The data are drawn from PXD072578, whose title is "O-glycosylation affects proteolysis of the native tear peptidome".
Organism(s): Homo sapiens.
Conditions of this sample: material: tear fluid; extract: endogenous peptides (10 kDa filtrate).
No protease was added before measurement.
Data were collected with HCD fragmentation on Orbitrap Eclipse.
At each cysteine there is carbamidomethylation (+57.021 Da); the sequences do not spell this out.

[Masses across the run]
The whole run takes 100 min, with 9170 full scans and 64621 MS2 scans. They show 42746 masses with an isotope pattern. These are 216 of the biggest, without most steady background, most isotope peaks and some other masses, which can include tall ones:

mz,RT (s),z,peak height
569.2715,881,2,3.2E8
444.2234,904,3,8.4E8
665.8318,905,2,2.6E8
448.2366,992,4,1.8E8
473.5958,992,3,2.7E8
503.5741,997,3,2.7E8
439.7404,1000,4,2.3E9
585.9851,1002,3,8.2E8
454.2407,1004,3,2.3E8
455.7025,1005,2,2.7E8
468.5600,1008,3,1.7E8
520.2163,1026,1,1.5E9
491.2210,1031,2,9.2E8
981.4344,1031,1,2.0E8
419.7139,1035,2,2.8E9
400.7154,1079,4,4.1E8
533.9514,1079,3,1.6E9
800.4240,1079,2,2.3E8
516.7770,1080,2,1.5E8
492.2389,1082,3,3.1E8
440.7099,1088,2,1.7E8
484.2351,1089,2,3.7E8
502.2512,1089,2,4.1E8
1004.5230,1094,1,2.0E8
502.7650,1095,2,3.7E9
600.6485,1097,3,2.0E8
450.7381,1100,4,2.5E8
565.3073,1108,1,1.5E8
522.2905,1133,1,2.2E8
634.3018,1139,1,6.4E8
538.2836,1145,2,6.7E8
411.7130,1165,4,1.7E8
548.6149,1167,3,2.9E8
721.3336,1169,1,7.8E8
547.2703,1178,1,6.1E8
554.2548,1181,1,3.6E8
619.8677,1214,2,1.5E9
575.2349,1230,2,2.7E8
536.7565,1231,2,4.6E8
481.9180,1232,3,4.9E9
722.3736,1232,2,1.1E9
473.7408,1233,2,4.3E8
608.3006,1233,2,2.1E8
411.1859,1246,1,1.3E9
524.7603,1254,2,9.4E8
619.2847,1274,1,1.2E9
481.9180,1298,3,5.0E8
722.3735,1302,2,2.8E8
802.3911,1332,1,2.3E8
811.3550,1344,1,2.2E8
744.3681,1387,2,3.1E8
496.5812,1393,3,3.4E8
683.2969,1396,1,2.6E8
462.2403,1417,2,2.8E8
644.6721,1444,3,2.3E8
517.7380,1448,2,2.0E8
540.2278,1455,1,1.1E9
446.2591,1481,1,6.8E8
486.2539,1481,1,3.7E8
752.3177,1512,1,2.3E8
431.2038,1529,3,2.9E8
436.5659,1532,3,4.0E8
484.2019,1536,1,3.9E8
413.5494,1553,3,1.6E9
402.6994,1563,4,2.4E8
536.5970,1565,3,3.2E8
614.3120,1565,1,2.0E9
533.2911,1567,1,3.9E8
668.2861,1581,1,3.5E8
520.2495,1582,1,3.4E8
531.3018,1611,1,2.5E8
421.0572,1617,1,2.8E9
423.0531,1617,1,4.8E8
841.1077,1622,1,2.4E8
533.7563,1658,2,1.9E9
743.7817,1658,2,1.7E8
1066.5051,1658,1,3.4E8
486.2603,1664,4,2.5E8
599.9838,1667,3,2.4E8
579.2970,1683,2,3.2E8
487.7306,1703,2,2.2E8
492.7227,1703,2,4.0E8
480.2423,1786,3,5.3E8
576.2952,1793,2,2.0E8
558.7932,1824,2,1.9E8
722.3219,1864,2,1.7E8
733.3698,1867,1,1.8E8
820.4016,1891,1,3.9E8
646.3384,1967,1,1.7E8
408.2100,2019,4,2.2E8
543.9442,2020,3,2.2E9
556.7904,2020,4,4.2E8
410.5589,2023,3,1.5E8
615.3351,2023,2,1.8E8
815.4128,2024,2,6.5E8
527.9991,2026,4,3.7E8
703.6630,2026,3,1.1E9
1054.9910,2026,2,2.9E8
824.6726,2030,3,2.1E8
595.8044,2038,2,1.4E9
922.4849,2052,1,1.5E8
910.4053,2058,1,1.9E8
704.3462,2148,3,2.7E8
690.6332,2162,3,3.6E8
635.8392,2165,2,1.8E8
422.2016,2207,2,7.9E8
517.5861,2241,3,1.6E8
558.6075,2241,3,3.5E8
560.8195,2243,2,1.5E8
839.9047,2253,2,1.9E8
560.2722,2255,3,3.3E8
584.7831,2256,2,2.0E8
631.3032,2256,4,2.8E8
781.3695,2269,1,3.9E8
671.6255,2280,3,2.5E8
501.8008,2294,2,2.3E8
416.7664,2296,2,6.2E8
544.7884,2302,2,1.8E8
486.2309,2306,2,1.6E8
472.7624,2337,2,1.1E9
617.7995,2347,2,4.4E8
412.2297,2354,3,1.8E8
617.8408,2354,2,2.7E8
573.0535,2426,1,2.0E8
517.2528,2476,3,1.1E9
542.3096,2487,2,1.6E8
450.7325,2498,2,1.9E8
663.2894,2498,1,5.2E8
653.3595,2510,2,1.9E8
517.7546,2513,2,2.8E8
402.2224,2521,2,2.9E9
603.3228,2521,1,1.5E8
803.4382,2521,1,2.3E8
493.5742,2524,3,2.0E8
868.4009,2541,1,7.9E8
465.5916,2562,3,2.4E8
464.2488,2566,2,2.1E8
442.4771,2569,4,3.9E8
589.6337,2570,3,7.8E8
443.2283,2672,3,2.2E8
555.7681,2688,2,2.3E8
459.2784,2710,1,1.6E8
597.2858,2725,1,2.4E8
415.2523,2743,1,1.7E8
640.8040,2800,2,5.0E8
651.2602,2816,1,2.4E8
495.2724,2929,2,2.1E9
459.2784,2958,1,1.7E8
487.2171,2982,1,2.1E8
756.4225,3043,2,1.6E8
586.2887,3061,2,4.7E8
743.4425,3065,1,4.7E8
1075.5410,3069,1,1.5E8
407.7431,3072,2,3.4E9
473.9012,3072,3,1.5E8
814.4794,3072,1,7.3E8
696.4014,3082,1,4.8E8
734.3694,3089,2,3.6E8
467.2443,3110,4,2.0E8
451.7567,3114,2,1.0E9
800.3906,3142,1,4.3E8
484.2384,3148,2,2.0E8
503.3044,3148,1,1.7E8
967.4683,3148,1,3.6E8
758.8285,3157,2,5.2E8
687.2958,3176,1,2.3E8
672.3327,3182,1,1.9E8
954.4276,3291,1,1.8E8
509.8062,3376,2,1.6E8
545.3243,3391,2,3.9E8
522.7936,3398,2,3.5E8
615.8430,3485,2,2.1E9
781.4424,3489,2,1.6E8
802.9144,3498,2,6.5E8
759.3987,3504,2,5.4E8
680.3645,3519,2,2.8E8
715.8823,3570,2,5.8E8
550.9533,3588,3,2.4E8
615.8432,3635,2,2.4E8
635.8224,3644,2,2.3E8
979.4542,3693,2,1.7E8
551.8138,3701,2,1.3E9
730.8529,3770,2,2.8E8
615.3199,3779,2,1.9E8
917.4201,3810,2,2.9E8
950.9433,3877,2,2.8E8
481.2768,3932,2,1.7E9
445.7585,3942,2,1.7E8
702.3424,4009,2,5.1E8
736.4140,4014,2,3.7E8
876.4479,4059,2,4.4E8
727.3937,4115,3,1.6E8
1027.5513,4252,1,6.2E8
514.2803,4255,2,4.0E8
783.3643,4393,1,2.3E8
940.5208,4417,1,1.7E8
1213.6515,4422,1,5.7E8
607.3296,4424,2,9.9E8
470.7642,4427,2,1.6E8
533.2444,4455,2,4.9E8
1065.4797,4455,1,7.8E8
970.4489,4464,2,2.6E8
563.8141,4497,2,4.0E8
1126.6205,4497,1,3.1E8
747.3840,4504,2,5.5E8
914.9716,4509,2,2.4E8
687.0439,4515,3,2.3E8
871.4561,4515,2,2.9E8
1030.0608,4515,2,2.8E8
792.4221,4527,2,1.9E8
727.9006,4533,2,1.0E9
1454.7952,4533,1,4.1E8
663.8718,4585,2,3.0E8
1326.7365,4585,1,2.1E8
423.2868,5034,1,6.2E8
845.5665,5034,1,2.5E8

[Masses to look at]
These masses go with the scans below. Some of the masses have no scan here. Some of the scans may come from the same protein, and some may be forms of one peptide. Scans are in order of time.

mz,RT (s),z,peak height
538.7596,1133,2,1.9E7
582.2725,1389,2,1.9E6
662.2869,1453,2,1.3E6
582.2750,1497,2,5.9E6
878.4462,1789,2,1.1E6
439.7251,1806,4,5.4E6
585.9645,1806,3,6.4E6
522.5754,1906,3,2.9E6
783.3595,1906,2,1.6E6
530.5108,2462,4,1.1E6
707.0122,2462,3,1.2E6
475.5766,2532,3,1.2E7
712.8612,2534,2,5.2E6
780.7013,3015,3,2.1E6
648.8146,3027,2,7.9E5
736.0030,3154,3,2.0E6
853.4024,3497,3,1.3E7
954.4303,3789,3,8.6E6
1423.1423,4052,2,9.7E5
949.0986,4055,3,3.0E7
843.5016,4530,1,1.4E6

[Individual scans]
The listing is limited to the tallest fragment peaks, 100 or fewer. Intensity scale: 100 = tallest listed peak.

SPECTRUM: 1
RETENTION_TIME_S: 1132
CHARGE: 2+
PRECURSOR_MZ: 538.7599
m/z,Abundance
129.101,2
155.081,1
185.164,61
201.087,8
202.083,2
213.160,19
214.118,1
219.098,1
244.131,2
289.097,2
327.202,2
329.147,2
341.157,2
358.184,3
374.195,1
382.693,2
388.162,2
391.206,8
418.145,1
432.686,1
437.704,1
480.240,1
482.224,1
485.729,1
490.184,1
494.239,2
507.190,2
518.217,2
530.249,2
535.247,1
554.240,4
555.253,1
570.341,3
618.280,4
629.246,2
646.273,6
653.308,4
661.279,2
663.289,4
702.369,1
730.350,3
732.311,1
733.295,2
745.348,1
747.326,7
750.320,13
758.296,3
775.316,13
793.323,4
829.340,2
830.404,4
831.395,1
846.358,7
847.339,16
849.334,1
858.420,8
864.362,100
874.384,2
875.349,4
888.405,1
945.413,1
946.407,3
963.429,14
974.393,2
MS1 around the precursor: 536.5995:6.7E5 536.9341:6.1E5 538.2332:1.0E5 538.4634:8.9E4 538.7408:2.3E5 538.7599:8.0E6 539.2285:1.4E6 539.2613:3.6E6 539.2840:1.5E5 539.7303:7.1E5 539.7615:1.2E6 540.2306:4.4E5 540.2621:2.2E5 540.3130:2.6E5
Peaks accounted for:
- y2, 219.098
- y4, 507.190
- y5, 663.289
- y6, 750.320
- y7, 864.362
- y7^2, 432.686
- y8, 963.429
- y8^2, 482.224
- b2, 213.160
- b3, 327.202
- b5, 570.341
- b7, 858.420
- b8^2, 494.239
- y2-H2O, 201.087
- y3-H2O, 329.147
- y5-NH3, 646.273
- y6-H2O, 732.311
- y6-NH3, 733.295
- y7-H2O, 846.358
- y7-NH3, 847.339
- y8-H2O, 945.413
- y8-NH3, 946.407
- b8-NH3^2, 485.729
- a2, 185.164
- precursor-NH3^2, 530.249
- NS internal, 202.083
- VN internal, 214.118
- CQ internal, 289.097
- NSR internal, 358.184
- NSRC internal, 518.217
Assignment: LVNSRCQEA (confidence 99%)

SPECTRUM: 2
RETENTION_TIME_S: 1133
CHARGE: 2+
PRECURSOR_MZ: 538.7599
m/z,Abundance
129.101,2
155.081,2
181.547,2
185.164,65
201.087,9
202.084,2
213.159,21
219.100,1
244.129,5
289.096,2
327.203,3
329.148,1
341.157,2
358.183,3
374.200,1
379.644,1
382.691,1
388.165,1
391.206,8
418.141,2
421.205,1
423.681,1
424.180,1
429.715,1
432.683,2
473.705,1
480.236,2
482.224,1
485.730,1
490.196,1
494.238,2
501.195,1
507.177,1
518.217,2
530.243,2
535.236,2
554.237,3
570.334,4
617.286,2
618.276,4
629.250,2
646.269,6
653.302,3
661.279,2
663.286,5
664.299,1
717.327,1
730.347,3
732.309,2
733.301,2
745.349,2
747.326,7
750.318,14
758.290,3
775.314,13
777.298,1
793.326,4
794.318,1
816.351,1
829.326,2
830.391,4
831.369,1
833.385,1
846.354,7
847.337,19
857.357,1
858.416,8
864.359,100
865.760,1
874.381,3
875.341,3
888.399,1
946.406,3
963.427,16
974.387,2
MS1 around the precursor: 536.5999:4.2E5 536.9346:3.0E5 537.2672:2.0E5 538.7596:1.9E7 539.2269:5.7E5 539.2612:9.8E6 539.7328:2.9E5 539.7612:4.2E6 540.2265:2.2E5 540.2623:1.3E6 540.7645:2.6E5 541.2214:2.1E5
Same precursor as scan 1 and at about the same time. Shared peaks include that scan's b8^2, y2, y5, y6, y7, y7^2, y8 and y8^2.
Peaks accounted for:
- y2, 219.100
- y5, 663.286
- y6, 750.318
- y7, 864.359
- y7^2, 432.683
- y8, 963.427
- y8^2, 482.224
- b2, 213.159
- b3, 327.203
- b5, 570.334
- b7, 858.416
- b7^2, 429.715
- b8^2, 494.238
- y2-H2O, 201.087
- y3-H2O, 329.148
- y6-H2O, 732.309
- y7-H2O, 846.354
- y7-NH3, 847.337
- y7-H2O^2, 423.681
- y8-NH3, 946.406
- y8-NH3^2, 473.705
- b7-NH3^2, 421.205
- a2, 185.164
- precursor-NH3^2, 530.243
- CQ internal, 289.096
- NSR internal, 358.183
- CQE internal, 418.141
Assignment: LVNSRCQEA (confidence 99%)

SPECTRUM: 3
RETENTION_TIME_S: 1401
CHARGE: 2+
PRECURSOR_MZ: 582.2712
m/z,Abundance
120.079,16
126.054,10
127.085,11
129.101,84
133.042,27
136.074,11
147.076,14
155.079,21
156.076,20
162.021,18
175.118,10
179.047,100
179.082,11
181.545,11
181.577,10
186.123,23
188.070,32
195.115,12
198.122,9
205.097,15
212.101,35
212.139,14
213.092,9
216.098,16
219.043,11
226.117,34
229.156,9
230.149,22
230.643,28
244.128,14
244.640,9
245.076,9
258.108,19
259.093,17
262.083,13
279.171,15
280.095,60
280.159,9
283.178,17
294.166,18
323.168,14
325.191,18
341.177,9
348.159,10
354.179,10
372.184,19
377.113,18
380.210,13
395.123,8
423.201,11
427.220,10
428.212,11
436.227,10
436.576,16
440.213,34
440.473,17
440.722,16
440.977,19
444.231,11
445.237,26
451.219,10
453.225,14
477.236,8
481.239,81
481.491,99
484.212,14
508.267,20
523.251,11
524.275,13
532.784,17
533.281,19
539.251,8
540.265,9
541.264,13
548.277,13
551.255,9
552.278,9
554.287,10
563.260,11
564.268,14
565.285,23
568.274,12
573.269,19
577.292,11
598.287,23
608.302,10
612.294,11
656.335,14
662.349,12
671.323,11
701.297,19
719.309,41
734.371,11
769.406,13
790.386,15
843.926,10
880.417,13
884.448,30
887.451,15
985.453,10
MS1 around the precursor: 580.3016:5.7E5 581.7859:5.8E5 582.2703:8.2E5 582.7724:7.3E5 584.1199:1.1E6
Peaks accounted for:
- y1, 179.047
- y2, 280.095
- y3, 395.123
- y6, 719.309
- b2, 230.149
- b4, 445.237
- b6, 656.335
- b7, 769.406
- b8, 884.448
- y2-H2O, 262.083
- y3-H2O, 377.113
- y6-H2O, 701.297
- b2-H2O, 212.139
- b4-NH3, 428.212
- b5-H2O, 524.275
- precursor-H2O^2, 573.269
- PNLD internal, 440.213
- PNLDT internal, 541.264
- immonium C(cam), 133.042
Assignment: TKSQPNLDTC (confidence 99%)

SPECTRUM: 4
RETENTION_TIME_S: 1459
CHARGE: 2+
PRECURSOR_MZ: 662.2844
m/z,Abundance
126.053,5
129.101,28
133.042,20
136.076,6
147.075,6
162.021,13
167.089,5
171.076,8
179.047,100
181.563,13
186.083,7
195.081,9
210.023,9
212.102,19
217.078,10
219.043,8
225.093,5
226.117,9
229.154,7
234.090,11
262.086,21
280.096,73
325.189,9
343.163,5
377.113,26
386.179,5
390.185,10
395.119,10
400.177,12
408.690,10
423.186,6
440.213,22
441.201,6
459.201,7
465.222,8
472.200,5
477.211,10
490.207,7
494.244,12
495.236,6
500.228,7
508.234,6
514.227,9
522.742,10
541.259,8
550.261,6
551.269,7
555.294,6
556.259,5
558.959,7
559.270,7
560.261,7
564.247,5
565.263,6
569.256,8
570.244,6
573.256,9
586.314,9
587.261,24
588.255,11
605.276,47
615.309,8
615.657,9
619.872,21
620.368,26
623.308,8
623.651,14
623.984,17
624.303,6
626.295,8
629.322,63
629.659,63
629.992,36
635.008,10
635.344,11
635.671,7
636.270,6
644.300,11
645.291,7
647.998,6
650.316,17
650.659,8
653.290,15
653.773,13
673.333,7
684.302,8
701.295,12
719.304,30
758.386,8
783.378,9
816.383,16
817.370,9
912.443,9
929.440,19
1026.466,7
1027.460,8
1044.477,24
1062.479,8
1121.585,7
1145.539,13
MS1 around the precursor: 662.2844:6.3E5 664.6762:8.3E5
Relative to scan 3, this peptide measures about 160.03 Da heavier. The peaks in common include that scan's y1, y2, y3 and y6. Moved by the same mass: scan 3's b2 to 390.185 (b3 here), b4 to 605.276 (b5 here), b7 to 929.440 (b8 here), b8 to 1044.477 (b9 here).
Peaks accounted for:
- y1, 179.047
- y2, 280.096
- y3, 395.119
- y6, 719.304
- y9, 1062.479
- b2, 262.086
- b3, 390.185
- b4, 477.211
- b5, 605.276
- b7, 816.383
- b7^2, 408.690
- b8, 929.440
- b8^2, 465.222
- b9, 1044.477
- b9^2, 522.742
- b10, 1145.539
- b10^2, 573.256
- y3-H2O, 377.113
- y6-H2O, 701.295
- b4-H2O, 459.201
- b5-H2O, 587.261
- b5-NH3, 588.255
- b6-H2O, 684.302
- b7-NH3^2, 400.177
- b9-H2O, 1026.466
- b9-NH3, 1027.460
- b9-NH3^2, 514.227
- a1, 133.042
- a2, 234.090
- precursor-H2O^2, 653.290
- precursor-NH3^2, 653.773
- PN internal, 212.102
- QP internal, 226.117
- PNL internal, 325.189
- NLD internal, 343.163
- PNLD internal, 440.213
- PNLDT internal, 541.259
Assignment: CTKSQPNLDTC (confidence 99%)

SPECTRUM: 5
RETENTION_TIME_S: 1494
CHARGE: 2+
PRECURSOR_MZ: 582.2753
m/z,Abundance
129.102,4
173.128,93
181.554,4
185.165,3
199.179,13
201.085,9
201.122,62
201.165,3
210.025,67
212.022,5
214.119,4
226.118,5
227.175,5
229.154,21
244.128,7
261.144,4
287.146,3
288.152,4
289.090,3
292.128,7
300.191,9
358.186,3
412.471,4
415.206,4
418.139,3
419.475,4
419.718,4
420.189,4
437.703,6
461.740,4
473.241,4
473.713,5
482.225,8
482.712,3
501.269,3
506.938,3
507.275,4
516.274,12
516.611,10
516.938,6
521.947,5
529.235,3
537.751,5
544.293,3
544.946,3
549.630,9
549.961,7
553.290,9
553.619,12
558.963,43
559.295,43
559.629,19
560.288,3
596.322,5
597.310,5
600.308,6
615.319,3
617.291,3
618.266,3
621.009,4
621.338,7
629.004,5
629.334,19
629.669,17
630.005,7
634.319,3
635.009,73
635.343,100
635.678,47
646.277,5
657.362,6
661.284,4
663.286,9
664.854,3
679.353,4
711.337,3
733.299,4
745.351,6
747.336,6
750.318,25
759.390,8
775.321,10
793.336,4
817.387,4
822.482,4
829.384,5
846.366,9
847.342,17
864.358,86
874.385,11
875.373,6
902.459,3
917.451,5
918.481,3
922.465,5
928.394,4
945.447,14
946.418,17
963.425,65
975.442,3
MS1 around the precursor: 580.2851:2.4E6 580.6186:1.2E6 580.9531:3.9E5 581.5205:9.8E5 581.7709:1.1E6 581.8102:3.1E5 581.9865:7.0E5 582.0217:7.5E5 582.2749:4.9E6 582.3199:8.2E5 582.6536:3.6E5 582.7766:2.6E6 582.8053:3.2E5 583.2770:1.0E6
Against scan 1, this peptide measures about 87.03 Da heavier. The peaks in common include that scan's y5, y6, y7, y8 and y8^2. Shifted by that mass, divided by the ion's charge: scan 1's b2 to 300.191 (b3 here), b5 to 657.362 (b6 here), b7 to 945.447 (b8 here), b8^2 to 537.751 (b9^2 here).
Peaks accounted for:
- y5, 663.286
- y6, 750.318
- y7, 864.358
- y8, 963.425
- y8^2, 482.225
- b2, 201.122
- b3, 300.191
- b5, 501.269
- b6, 657.362
- b7, 817.387
- b8, 945.447
- b9^2, 537.751
- y2-H2O, 201.085
- y6-NH3, 733.299
- y7-NH3, 847.342
- b9-NH3^2, 529.235
- a2, 173.128
- CQE internal, 418.139
Assignment: SLVNSRCQEA (confidence 99%)

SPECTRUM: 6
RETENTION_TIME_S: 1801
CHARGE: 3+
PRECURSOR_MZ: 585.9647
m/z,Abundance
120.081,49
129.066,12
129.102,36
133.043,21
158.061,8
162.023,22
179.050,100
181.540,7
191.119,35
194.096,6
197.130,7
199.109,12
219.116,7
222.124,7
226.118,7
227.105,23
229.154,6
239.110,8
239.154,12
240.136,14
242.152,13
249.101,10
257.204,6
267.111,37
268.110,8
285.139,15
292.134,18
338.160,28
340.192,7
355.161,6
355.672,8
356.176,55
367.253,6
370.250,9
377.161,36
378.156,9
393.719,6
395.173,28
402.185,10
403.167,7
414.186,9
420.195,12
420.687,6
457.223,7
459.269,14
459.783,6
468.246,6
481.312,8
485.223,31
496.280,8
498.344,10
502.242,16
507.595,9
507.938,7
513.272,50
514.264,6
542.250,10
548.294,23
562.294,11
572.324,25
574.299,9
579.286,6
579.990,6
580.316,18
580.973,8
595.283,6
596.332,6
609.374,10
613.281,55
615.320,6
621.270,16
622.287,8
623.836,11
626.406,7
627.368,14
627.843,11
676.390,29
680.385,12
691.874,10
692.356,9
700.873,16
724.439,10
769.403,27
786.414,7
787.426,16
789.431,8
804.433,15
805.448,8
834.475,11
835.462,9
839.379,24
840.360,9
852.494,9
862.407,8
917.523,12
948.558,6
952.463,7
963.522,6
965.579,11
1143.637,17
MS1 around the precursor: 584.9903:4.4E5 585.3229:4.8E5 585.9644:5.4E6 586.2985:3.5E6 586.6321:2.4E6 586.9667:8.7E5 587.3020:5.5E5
Peaks accounted for:
- y1, 179.050
- y2, 292.134
- y3, 420.195
- y4, 548.294
- y5, 676.390
- y7, 917.523
- y7^2, 459.269
- y9, 1143.637
- y9^2, 572.324
- y11^2, 700.873
- y12^2, 769.403
- y12^3, 513.272
- y13^3, 562.294
- b2, 219.116
- b3, 356.176
- b4, 485.223
- b5, 613.281
- b6^2, 355.672
- b7, 839.379
- b8, 952.463
- b13^2, 789.431
- y3-H2O, 402.185
- y3-NH3, 403.167
- y6-NH3, 787.426
- y10-NH3^2, 627.843
- y11-H2O^2, 691.874
- y11-NH3^2, 692.356
- b3-H2O, 338.160
- a2, 191.119
- a4, 457.223
- PE-CO internal, 199.109
- PE internal, 227.105
- LQ internal, 242.152
- HE-H2O internal, 249.101
- HE internal, 267.111
- FH internal, 285.139
- PEL internal, 340.192
- LQK internal, 370.250
- HEQ-H2O internal, 377.161
- HEQ internal, 395.173
- LQKK internal, 498.344
- immonium F, 120.081
- immonium C(cam), 133.043
Assignment: AFHEQPELQKKQLC (confidence 99%)

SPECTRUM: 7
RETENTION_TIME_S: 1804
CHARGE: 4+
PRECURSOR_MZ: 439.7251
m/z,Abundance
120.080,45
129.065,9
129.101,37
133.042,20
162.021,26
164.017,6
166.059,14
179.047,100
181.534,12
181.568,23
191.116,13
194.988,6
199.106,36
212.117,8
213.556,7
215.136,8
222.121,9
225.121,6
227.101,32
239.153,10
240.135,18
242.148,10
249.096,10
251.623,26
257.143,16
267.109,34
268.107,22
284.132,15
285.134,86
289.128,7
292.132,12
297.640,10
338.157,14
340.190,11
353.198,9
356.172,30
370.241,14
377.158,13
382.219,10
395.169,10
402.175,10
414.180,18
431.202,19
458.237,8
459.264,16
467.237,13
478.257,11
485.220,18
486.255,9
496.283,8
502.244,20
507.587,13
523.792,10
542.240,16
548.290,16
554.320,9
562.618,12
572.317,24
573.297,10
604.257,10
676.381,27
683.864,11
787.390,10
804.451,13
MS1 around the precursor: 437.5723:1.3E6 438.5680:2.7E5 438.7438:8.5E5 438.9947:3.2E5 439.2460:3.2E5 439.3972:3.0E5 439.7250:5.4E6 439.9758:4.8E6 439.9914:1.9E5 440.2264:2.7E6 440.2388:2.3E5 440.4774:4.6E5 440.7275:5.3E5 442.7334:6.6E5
The same neutral mass as scan 6, in a different charge state and at about the same time. The peaks in common include scan 6's b3, b4, y1, y2, y4, y5, y7^2 and y9^2.
Peaks accounted for:
- y1, 179.047
- y2, 292.132
- y4, 548.290
- y5, 676.381
- y6, 804.451
- y7^2, 459.264
- y8^2, 523.792
- y9^2, 572.317
- b3, 356.172
- b4, 485.220
- b3-H2O, 338.157
- a2, 191.116
- PEL internal, 340.190
- HEQ-H2O internal, 377.158
- HEQ internal, 395.169
- FHE internal, 414.180
- FHEQ internal, 542.240
- immonium F, 120.080
- immonium C(cam), 133.042
Assignment: AFHEQPELQKKQLC (confidence 99%)

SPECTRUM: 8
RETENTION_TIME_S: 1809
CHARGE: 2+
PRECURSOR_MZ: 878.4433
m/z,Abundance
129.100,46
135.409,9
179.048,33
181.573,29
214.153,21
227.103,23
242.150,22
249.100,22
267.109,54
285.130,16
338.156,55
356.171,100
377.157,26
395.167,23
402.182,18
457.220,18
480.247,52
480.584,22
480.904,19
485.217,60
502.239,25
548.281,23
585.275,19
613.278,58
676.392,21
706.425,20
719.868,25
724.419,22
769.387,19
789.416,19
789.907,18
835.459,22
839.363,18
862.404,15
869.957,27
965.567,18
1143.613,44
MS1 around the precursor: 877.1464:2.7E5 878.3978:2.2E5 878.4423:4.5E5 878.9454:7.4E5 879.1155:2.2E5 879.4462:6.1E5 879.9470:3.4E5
Same neutral mass as scan 6, in a different charge state and at about the same time. Recurring here: scan 6's b5, b7, b13^2, y1, y4, y5, y9 and y12^2.
Peaks accounted for:
- y1, 179.048
- y4, 548.281
- y5, 676.392
- y9, 1143.613
- y12^2, 769.387
- b3, 356.171
- b4, 485.217
- b5, 613.278
- b7, 839.363
- b13^2, 789.416
- b3-H2O, 338.156
- a4, 457.220
- a5, 585.275
- LQ-CO internal, 214.153
- PE internal, 227.103
- LQ internal, 242.150
- HE internal, 267.109
- HEQ-H2O internal, 377.157
- HEQ internal, 395.167
Assignment: AFHEQPELQKKQLC (confidence 99%)

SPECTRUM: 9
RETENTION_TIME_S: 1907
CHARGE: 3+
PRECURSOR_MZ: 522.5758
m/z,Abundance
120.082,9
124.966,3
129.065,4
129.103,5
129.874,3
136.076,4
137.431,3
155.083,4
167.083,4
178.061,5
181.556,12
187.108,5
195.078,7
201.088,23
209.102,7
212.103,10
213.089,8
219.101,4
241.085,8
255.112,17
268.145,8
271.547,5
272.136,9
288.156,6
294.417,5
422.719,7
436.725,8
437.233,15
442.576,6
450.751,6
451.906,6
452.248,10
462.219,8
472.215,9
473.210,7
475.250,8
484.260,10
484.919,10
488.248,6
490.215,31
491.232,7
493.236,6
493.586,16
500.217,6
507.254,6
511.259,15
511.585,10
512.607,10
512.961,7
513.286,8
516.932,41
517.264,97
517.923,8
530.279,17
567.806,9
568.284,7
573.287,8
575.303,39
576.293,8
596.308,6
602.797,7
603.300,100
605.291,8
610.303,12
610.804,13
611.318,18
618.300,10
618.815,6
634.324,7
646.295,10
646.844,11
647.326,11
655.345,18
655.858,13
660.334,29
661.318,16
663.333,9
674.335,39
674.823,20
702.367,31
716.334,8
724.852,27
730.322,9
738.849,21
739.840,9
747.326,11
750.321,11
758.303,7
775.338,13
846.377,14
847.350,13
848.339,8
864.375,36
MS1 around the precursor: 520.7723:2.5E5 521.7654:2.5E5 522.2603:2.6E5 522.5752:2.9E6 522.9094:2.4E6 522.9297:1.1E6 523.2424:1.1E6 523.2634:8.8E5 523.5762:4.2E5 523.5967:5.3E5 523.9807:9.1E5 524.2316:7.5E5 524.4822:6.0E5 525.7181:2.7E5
Relative to scan 5, the neutral mass is about 402.17 Da heavier. Shared peaks include that scan's y7. Moved by the same mass, divided by the ion's charge: that scan's b2 to 603.300 (b5 here), b3 to 702.367 (b6 here), b9^2 to 738.849 (b12^2 here).
Peaks accounted for:
- y2, 219.101
- y7, 864.375
- b2, 272.136
- b4, 490.215
- b5, 603.300
- b6, 702.367
- b9^2, 530.279
- b12^2, 738.849
- y2-H2O, 201.088
- y7-NH3, 847.350
- b2-NH3, 255.112
- a4, 462.219
- a5, 575.303
Assignment: DRMSLVNSRCQEA (confidence 99%)

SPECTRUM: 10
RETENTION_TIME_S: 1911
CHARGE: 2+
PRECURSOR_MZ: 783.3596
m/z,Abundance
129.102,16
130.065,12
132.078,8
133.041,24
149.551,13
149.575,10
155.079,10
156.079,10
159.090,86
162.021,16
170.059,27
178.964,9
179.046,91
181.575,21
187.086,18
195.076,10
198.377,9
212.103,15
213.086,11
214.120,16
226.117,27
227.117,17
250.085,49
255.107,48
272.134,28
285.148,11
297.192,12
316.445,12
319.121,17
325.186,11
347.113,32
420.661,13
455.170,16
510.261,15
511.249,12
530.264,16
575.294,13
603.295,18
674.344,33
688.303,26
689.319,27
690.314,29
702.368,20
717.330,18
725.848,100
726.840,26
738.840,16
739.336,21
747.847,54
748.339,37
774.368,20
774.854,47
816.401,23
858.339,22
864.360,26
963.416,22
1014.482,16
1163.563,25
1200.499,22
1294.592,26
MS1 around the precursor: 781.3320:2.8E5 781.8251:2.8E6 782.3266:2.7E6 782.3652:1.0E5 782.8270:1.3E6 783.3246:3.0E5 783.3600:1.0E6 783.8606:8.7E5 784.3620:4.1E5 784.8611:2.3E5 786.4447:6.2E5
Same neutral mass as scan 9, at another charge and at about the same time. Shared peaks include that scan's b2, b5, b6, b12^2 and y7.
Peaks accounted for:
- y7, 864.360
- y8, 963.416
- y10, 1163.563
- y11, 1294.592
- y12^2, 725.848
- b2, 272.134
- b5, 603.295
- b6, 702.368
- b7, 816.401
- b9^2, 530.264
- b12^2, 738.840
- y12-NH3^2, 717.330
- b2-NH3, 255.107
- a5, 575.294
- precursor-H2O^2, 774.368
- precursor-NH3^2, 774.854
- b12^2 iso1, 739.336
Assignment: DRMSLVNSRCQEA (confidence 99%)

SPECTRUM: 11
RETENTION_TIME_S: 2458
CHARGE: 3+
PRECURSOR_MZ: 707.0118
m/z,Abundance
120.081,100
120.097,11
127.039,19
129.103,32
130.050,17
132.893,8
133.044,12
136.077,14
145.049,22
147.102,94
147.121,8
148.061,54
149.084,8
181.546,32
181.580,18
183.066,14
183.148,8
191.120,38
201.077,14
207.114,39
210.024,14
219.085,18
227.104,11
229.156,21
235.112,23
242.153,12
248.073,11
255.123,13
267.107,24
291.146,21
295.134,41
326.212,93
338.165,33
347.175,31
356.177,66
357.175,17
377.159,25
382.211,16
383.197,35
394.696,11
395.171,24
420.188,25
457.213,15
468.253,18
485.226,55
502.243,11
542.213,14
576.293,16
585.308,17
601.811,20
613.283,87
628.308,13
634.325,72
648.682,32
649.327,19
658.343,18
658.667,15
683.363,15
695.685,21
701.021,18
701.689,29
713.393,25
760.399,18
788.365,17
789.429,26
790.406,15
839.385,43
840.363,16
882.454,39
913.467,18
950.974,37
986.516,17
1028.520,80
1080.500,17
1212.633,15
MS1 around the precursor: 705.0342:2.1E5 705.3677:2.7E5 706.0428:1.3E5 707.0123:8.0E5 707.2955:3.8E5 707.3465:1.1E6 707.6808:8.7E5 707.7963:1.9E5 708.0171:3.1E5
Compared with scan 6, the neutral mass is about 363.14 Da heavier. Recurring here: scan 6's b3, b4, b5, b7 and b13^2. Shifted by that mass, divided by the ion's charge: scan 6's y11^2 to 882.454 (y14^2 here), y12^2 to 950.974 (y15^2 here).
Peaks accounted for:
- y1, 148.061
- y2, 295.134
- y14^2, 882.454
- y15^2, 950.974
- b3, 356.177
- b4, 485.226
- b5, 613.283
- b7, 839.385
- b7^2, 420.188
- b9, 1080.500
- b13^2, 789.429
- b16^2, 986.516
- y1-H2O, 130.050
- b3-H2O, 338.165
- a2, 191.120
- precursor-H2O^3, 701.021
- HEQ-H2O internal, 377.159
- HEQ internal, 395.171
- immonium F, 120.081
- immonium C(cam), 133.044
Assignment: AFHEQPELQKKQLCSFE (confidence 99%)

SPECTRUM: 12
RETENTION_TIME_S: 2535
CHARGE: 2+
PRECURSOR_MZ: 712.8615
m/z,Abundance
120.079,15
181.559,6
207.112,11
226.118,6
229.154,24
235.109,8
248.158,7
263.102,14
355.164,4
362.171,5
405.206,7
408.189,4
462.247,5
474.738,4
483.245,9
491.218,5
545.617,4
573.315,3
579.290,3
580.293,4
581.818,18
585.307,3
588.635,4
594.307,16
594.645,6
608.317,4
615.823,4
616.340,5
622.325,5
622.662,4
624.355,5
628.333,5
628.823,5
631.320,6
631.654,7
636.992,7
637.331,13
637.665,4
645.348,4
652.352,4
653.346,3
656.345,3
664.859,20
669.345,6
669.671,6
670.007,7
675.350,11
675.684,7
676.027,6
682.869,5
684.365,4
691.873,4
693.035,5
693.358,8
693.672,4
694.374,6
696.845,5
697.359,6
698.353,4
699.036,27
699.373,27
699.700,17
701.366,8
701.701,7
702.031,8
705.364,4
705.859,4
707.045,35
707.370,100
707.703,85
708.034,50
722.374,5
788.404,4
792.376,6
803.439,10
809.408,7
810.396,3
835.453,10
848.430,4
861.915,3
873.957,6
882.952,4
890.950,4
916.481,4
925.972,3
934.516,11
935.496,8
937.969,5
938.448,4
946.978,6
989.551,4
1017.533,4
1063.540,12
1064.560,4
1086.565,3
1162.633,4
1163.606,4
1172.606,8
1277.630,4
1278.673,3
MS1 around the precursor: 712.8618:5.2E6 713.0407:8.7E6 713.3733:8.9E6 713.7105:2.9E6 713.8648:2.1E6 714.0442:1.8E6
Peaks accounted for:
- y2, 248.158
- y3, 408.189
- y5, 622.325
- y7, 835.453
- y8, 934.516
- y9, 1063.540
- y10, 1162.633
- y10^2, 581.818
- y11, 1277.630
- b2, 263.102
- b3, 362.171
- b4, 491.218
- b9, 1017.533
- b10-H2O^2, 580.293
- a2, 235.109
- immonium F, 120.079
Assignment: FDVEVGRTICTK (confidence 90%)

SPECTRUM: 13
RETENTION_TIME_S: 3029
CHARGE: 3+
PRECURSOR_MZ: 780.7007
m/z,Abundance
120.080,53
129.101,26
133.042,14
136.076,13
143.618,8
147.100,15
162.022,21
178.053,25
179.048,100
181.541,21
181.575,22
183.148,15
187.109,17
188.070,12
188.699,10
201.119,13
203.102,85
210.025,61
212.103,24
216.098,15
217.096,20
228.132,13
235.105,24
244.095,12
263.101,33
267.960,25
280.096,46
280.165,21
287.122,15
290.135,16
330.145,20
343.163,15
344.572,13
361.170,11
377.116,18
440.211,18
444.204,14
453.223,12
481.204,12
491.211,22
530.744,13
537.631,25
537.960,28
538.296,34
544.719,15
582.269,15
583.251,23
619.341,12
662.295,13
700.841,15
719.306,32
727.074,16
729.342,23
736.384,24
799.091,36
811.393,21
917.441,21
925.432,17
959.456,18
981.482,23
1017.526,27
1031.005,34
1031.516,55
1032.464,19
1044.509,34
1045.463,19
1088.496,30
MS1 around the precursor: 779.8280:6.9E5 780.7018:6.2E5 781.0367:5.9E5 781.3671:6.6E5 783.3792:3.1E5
Compared with scan 12, this peptide measures about 915.37 Da heavier. Recurring here: that scan's b2, b4 and b9.
Peaks accounted for:
- y1, 179.048
- y2, 280.096
- y6, 719.306
- y10^2, 582.269
- y11^2, 662.295
- y16^2, 925.432
- b2, 263.101
- b4, 491.211
- b9, 1017.526
- b14^2, 811.393
- b18^2, 1031.005
- y3-H2O, 377.116
- y9-NH3, 1045.463
- y19-NH3^2, 1088.496
- a2, 235.105
- NLD internal, 343.163
- PNLD internal, 440.211
- NLDT internal, 444.204
- immonium F, 120.080
- immonium C(cam), 133.042
- b18^2 iso1, 1031.516
Assignment: FDVEVGRTICTKSQPNLDTC (confidence 90%)

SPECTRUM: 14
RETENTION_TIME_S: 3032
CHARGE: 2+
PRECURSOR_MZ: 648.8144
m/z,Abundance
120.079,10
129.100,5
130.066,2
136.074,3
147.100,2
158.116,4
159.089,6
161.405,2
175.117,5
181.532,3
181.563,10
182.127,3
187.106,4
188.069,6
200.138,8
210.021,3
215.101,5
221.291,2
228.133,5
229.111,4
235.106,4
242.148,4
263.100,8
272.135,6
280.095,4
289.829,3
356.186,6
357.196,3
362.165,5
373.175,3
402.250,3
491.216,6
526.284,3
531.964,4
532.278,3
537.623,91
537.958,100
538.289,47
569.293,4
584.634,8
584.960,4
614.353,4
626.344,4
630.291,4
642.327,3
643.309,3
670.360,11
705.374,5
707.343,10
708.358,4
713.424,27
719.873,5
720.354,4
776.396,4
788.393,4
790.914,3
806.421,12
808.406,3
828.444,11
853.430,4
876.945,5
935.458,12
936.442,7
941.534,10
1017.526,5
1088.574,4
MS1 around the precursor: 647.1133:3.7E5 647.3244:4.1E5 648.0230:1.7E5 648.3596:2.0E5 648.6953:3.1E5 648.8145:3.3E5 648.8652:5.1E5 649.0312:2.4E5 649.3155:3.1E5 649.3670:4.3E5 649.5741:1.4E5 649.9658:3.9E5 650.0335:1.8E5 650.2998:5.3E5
Against scan 12, the neutral mass is about 128.09 Da lighter. Recurring here: that scan's b2, b3, b4 and b9. Moved by the same mass: scan 12's y3 to 280.095 (y2 here), y7 to 707.343 (y6 here), y8 to 806.421 (y7 here), y9 to 935.458 (y8 here).
Peaks accounted for:
- y2, 280.095
- y6, 707.343
- y7, 806.421
- y8, 935.458
- b2, 263.100
- b3, 362.165
- b4, 491.216
- b9, 1017.526
- y7-H2O, 788.393
- a2, 235.106
- immonium F, 120.079
Assignment: FDVEVGRTICT (confidence 90%)

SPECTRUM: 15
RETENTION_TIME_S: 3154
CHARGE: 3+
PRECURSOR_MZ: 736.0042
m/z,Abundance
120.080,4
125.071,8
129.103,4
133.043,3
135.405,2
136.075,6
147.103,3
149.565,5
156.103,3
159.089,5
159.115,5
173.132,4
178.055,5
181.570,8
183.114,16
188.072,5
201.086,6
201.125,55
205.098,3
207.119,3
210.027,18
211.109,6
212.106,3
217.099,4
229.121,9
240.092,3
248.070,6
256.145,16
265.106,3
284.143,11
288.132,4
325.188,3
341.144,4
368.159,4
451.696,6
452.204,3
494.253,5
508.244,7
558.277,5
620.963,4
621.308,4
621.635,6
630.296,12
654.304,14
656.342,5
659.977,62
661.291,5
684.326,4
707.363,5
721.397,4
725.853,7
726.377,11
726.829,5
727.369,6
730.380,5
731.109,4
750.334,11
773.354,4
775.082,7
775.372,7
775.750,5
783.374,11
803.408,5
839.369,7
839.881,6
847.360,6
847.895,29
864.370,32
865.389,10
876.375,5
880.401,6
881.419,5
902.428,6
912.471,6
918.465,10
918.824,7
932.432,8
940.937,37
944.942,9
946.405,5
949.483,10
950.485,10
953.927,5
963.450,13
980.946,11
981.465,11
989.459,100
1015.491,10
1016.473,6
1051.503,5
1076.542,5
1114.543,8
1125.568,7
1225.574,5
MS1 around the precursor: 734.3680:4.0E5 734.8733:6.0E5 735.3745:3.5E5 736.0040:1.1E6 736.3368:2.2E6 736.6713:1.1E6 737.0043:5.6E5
Compared with scan 1, the neutral mass is about 1129.49 Da heavier. Recurring here: that scan's y6, y7 and y8.
Peaks accounted for:
- y6, 750.334
- y7, 864.370
- y8, 963.450
- y9, 1076.542
- y12^2, 725.853
- y13^2, 783.374
- y14^2, 847.895
- y15^2, 940.937
- y16^2, 989.459
- y16^3, 659.977
- b2, 229.121
- y2-H2O, 201.086
- y7-NH3, 847.360
- y8-NH3, 946.405
- y14-NH3^2, 839.369
- y15-NH3^2, 932.432
- y16-NH3^2, 980.946
- b2-H2O, 211.109
- b4-H2O, 494.253
- b10-H2O, 1225.574
- a2, 201.125
- immonium W, 159.089
Assignment: EVPWEDRMSLVNSRCQEA (confidence 90%)

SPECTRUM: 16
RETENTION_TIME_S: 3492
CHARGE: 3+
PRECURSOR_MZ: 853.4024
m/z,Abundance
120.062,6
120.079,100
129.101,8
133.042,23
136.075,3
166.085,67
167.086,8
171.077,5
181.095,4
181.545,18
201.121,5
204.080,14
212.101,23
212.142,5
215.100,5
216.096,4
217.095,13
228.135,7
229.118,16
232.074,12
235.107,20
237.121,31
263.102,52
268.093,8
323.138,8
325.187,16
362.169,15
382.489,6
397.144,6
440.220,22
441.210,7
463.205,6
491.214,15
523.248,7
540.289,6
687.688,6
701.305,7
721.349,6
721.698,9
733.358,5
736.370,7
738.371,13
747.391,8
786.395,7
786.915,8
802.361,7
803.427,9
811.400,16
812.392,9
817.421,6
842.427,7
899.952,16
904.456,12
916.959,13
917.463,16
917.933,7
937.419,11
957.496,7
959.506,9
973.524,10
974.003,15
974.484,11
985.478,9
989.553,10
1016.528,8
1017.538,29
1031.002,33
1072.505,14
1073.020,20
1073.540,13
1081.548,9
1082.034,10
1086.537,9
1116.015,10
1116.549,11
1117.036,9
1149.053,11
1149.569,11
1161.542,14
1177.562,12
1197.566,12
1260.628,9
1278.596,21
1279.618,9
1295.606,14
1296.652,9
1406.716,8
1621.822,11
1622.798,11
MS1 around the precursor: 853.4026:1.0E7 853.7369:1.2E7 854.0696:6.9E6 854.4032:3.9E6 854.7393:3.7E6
Compared with scan 13, the neutral mass is about 218.11 Da heavier. Shared peaks include that scan's b2, b4, b9, b14^2 and b18^2. Shifted by that mass: that scan's y6 to 937.419 (y8 here).
Peaks accounted for:
- y1, 166.085
- y2, 237.121
- y8, 937.419
- b2, 263.102
- b3, 362.169
- b4, 491.214
- b8, 904.456
- b9, 1017.538
- b10, 1177.562
- b11, 1278.596
- b12, 1406.716
- b14, 1621.822
- b14^2, 811.400
- b16^2, 916.959
- b18^2, 1031.002
- b19^2, 1081.548
- b20^2, 1161.542
- y21-NH3^2, 1197.566
- b11-H2O, 1260.628
- b13-H2O^2, 738.371
- b19-H2O^2, 1072.505
- b19-NH3^2, 1073.020
- a2, 235.107
- a10, 1149.569
- VE-CO internal, 201.121
- CA-CO internal, 204.080
- PN internal, 212.101
- DV internal, 215.100
- SQ internal, 216.096
- NL internal, 228.135
- VE internal, 229.118
- CA internal, 232.074
- PNL internal, 325.187
- immonium F, 120.079
- immonium C(cam), 133.042
- b16^2 iso1, 917.463
Assignment: FDVEVGRTICTKSQPNLDTCAF (confidence 99%)

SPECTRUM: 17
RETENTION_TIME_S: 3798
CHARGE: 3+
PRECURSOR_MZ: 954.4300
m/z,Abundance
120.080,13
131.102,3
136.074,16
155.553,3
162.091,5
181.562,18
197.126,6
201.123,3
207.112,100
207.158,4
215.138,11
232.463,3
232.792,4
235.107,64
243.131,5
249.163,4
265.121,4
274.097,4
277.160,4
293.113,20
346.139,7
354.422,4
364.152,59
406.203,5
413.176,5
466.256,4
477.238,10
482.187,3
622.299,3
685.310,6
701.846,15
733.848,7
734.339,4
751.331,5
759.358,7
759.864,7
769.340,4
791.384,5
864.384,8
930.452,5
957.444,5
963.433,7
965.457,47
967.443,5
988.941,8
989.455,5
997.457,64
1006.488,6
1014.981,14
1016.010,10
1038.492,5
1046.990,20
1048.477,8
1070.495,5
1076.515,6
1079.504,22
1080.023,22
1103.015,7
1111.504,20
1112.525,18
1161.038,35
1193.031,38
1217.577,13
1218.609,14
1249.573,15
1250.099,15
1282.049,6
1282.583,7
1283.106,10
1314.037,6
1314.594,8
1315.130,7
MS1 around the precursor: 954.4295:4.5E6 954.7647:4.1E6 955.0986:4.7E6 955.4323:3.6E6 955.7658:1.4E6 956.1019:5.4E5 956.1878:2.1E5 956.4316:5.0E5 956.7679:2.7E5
Peaks accounted for:
- y8, 963.433
- y9, 1076.515
- y12^2, 733.848
- y16^2, 997.457
- y17^2, 1046.990
- y18^2, 1111.504
- y19^2, 1193.031
- y20^2, 1249.573
- b2, 235.107
- b3, 364.152
- b4, 477.238
- b6, 769.340
- b8, 965.457
- y12-CH4SO^2, 701.846
- y16-NH3^2, 988.941
- y17-CH4SO^2, 1014.981
- y18-CH4SO^2, 1079.504
- y19-CH4SO^2, 1161.038
- y20-CH4SO^2, 1217.577
- b3-H2O, 346.139
- b5-H2O, 622.299
- b6-H2O, 751.331
- a2, 207.112
- SL internal, 201.123
- YE internal, 293.113
- immonium F, 120.080
- immonium Y, 136.074
Assignment: SFEIYEVPWEDRM(ox)SLVNSRCQEA (confidence 90%)

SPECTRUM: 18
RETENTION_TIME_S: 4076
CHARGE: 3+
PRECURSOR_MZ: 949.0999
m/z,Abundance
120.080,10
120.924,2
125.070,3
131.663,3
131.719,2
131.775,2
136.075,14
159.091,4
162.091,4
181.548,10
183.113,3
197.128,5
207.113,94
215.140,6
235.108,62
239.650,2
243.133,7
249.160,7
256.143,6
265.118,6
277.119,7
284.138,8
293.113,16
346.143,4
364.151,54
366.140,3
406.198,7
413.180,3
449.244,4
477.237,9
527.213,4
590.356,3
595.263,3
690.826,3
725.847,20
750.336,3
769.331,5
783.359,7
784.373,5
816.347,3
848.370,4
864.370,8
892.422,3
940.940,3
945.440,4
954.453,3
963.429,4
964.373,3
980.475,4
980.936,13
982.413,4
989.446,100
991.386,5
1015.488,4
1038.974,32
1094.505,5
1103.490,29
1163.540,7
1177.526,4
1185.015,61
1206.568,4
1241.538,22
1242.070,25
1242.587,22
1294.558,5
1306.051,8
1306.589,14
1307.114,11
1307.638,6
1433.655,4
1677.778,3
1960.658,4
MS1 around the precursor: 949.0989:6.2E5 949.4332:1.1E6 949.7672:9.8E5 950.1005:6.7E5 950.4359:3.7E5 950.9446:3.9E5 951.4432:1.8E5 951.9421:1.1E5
Relative to scan 17, this peptide measures about 15.99 Da lighter. Recurring here: scan 17's b2, b3, b4, b6 and y8. Moved by the same mass, divided by the ion's charge: that scan's y12^2 to 725.847, y16^2 to 989.446, y17^2 to 1038.974, y18^2 to 1103.490, y19^2 to 1185.015.
Peaks accounted for:
- y7, 864.370
- y8, 963.429
- y10, 1163.540
- y12^2, 725.847
- y13^2, 783.359
- y15^2, 940.940
- y16^2, 989.446
- y17^2, 1038.974
- y18^2, 1103.490
- y19^2, 1185.015
- b2, 235.108
- b3, 364.151
- b4, 477.237
- b6, 769.331
- y12-NH3, 1433.655
- y16-NH3^2, 980.936
- y18-H2O^2, 1094.505
- b3-H2O, 346.143
- b20-NH3^2, 1241.538
- a2, 207.113
- VP internal, 197.128
- EI-CO internal, 215.140
- EI internal, 243.133
- PW-CO internal, 256.143
- YE-CO internal, 265.118
- FE internal, 277.119
- PW internal, 284.138
- YE internal, 293.113
- EIY internal, 406.198
- PWE internal, 413.180
- immonium F, 120.080
- immonium Y, 136.075
- immonium W, 159.091
Assignment: SFEIYEVPWEDRMSLVNSRCQEA (confidence 99%)

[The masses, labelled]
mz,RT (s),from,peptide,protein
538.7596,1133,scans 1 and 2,LVNSRCQEA,CST4 (or a close relative)
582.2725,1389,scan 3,TKSQPNLDTC,CST4 (or a close relative)
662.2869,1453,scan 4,CTKSQPNLDTC,CST4 (or a close relative)
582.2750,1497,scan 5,SLVNSRCQEA,CST4 (or a close relative)
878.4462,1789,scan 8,AFHEQPELQKKQLC,CST4 (or a close relative)
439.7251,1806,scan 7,AFHEQPELQKKQLC,CST4 (or a close relative)
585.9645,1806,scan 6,AFHEQPELQKKQLC,CST4 (or a close relative)
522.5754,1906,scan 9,DRMSLVNSRCQEA,CST4 (or a close relative)
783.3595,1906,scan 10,DRMSLVNSRCQEA,CST4 (or a close relative)
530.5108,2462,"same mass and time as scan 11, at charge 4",AFHEQPELQKKQLCSFE,CST4 (or a close relative)
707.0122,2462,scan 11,AFHEQPELQKKQLCSFE,CST4 (or a close relative)
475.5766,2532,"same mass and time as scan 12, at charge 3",FDVEVGRTICTK,CST4 (or a close relative)
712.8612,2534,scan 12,FDVEVGRTICTK,CST4 (or a close relative)
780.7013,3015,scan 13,FDVEVGRTICTKSQPNLDTC,CST4 (or a close relative)
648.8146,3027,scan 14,FDVEVGRTICT,CST4 (or a close relative)
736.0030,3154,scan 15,EVPWEDRMSLVNSRCQEA,CST4 (or a close relative)
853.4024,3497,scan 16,FDVEVGRTICTKSQPNLDTCAF,CST4 (or a close relative)
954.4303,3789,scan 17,SFEIYEVPWEDRM(ox)SLVNSRCQEA,CST4
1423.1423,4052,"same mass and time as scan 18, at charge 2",SFEIYEVPWEDRMSLVNSRCQEA,CST4
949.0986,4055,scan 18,SFEIYEVPWEDRMSLVNSRCQEA,CST4
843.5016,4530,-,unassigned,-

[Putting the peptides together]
- Scans 1, 2, 3, 4, 5, 6, 7, 8, 9, 10, 11, 12, 13, 14, 15, 16, 17 and 18: 13 peptides of Cystatin-S (CST4, P01036). These scans cover residues 85-141 of its 141 residues. 12 of the peptides could also come from a close relative.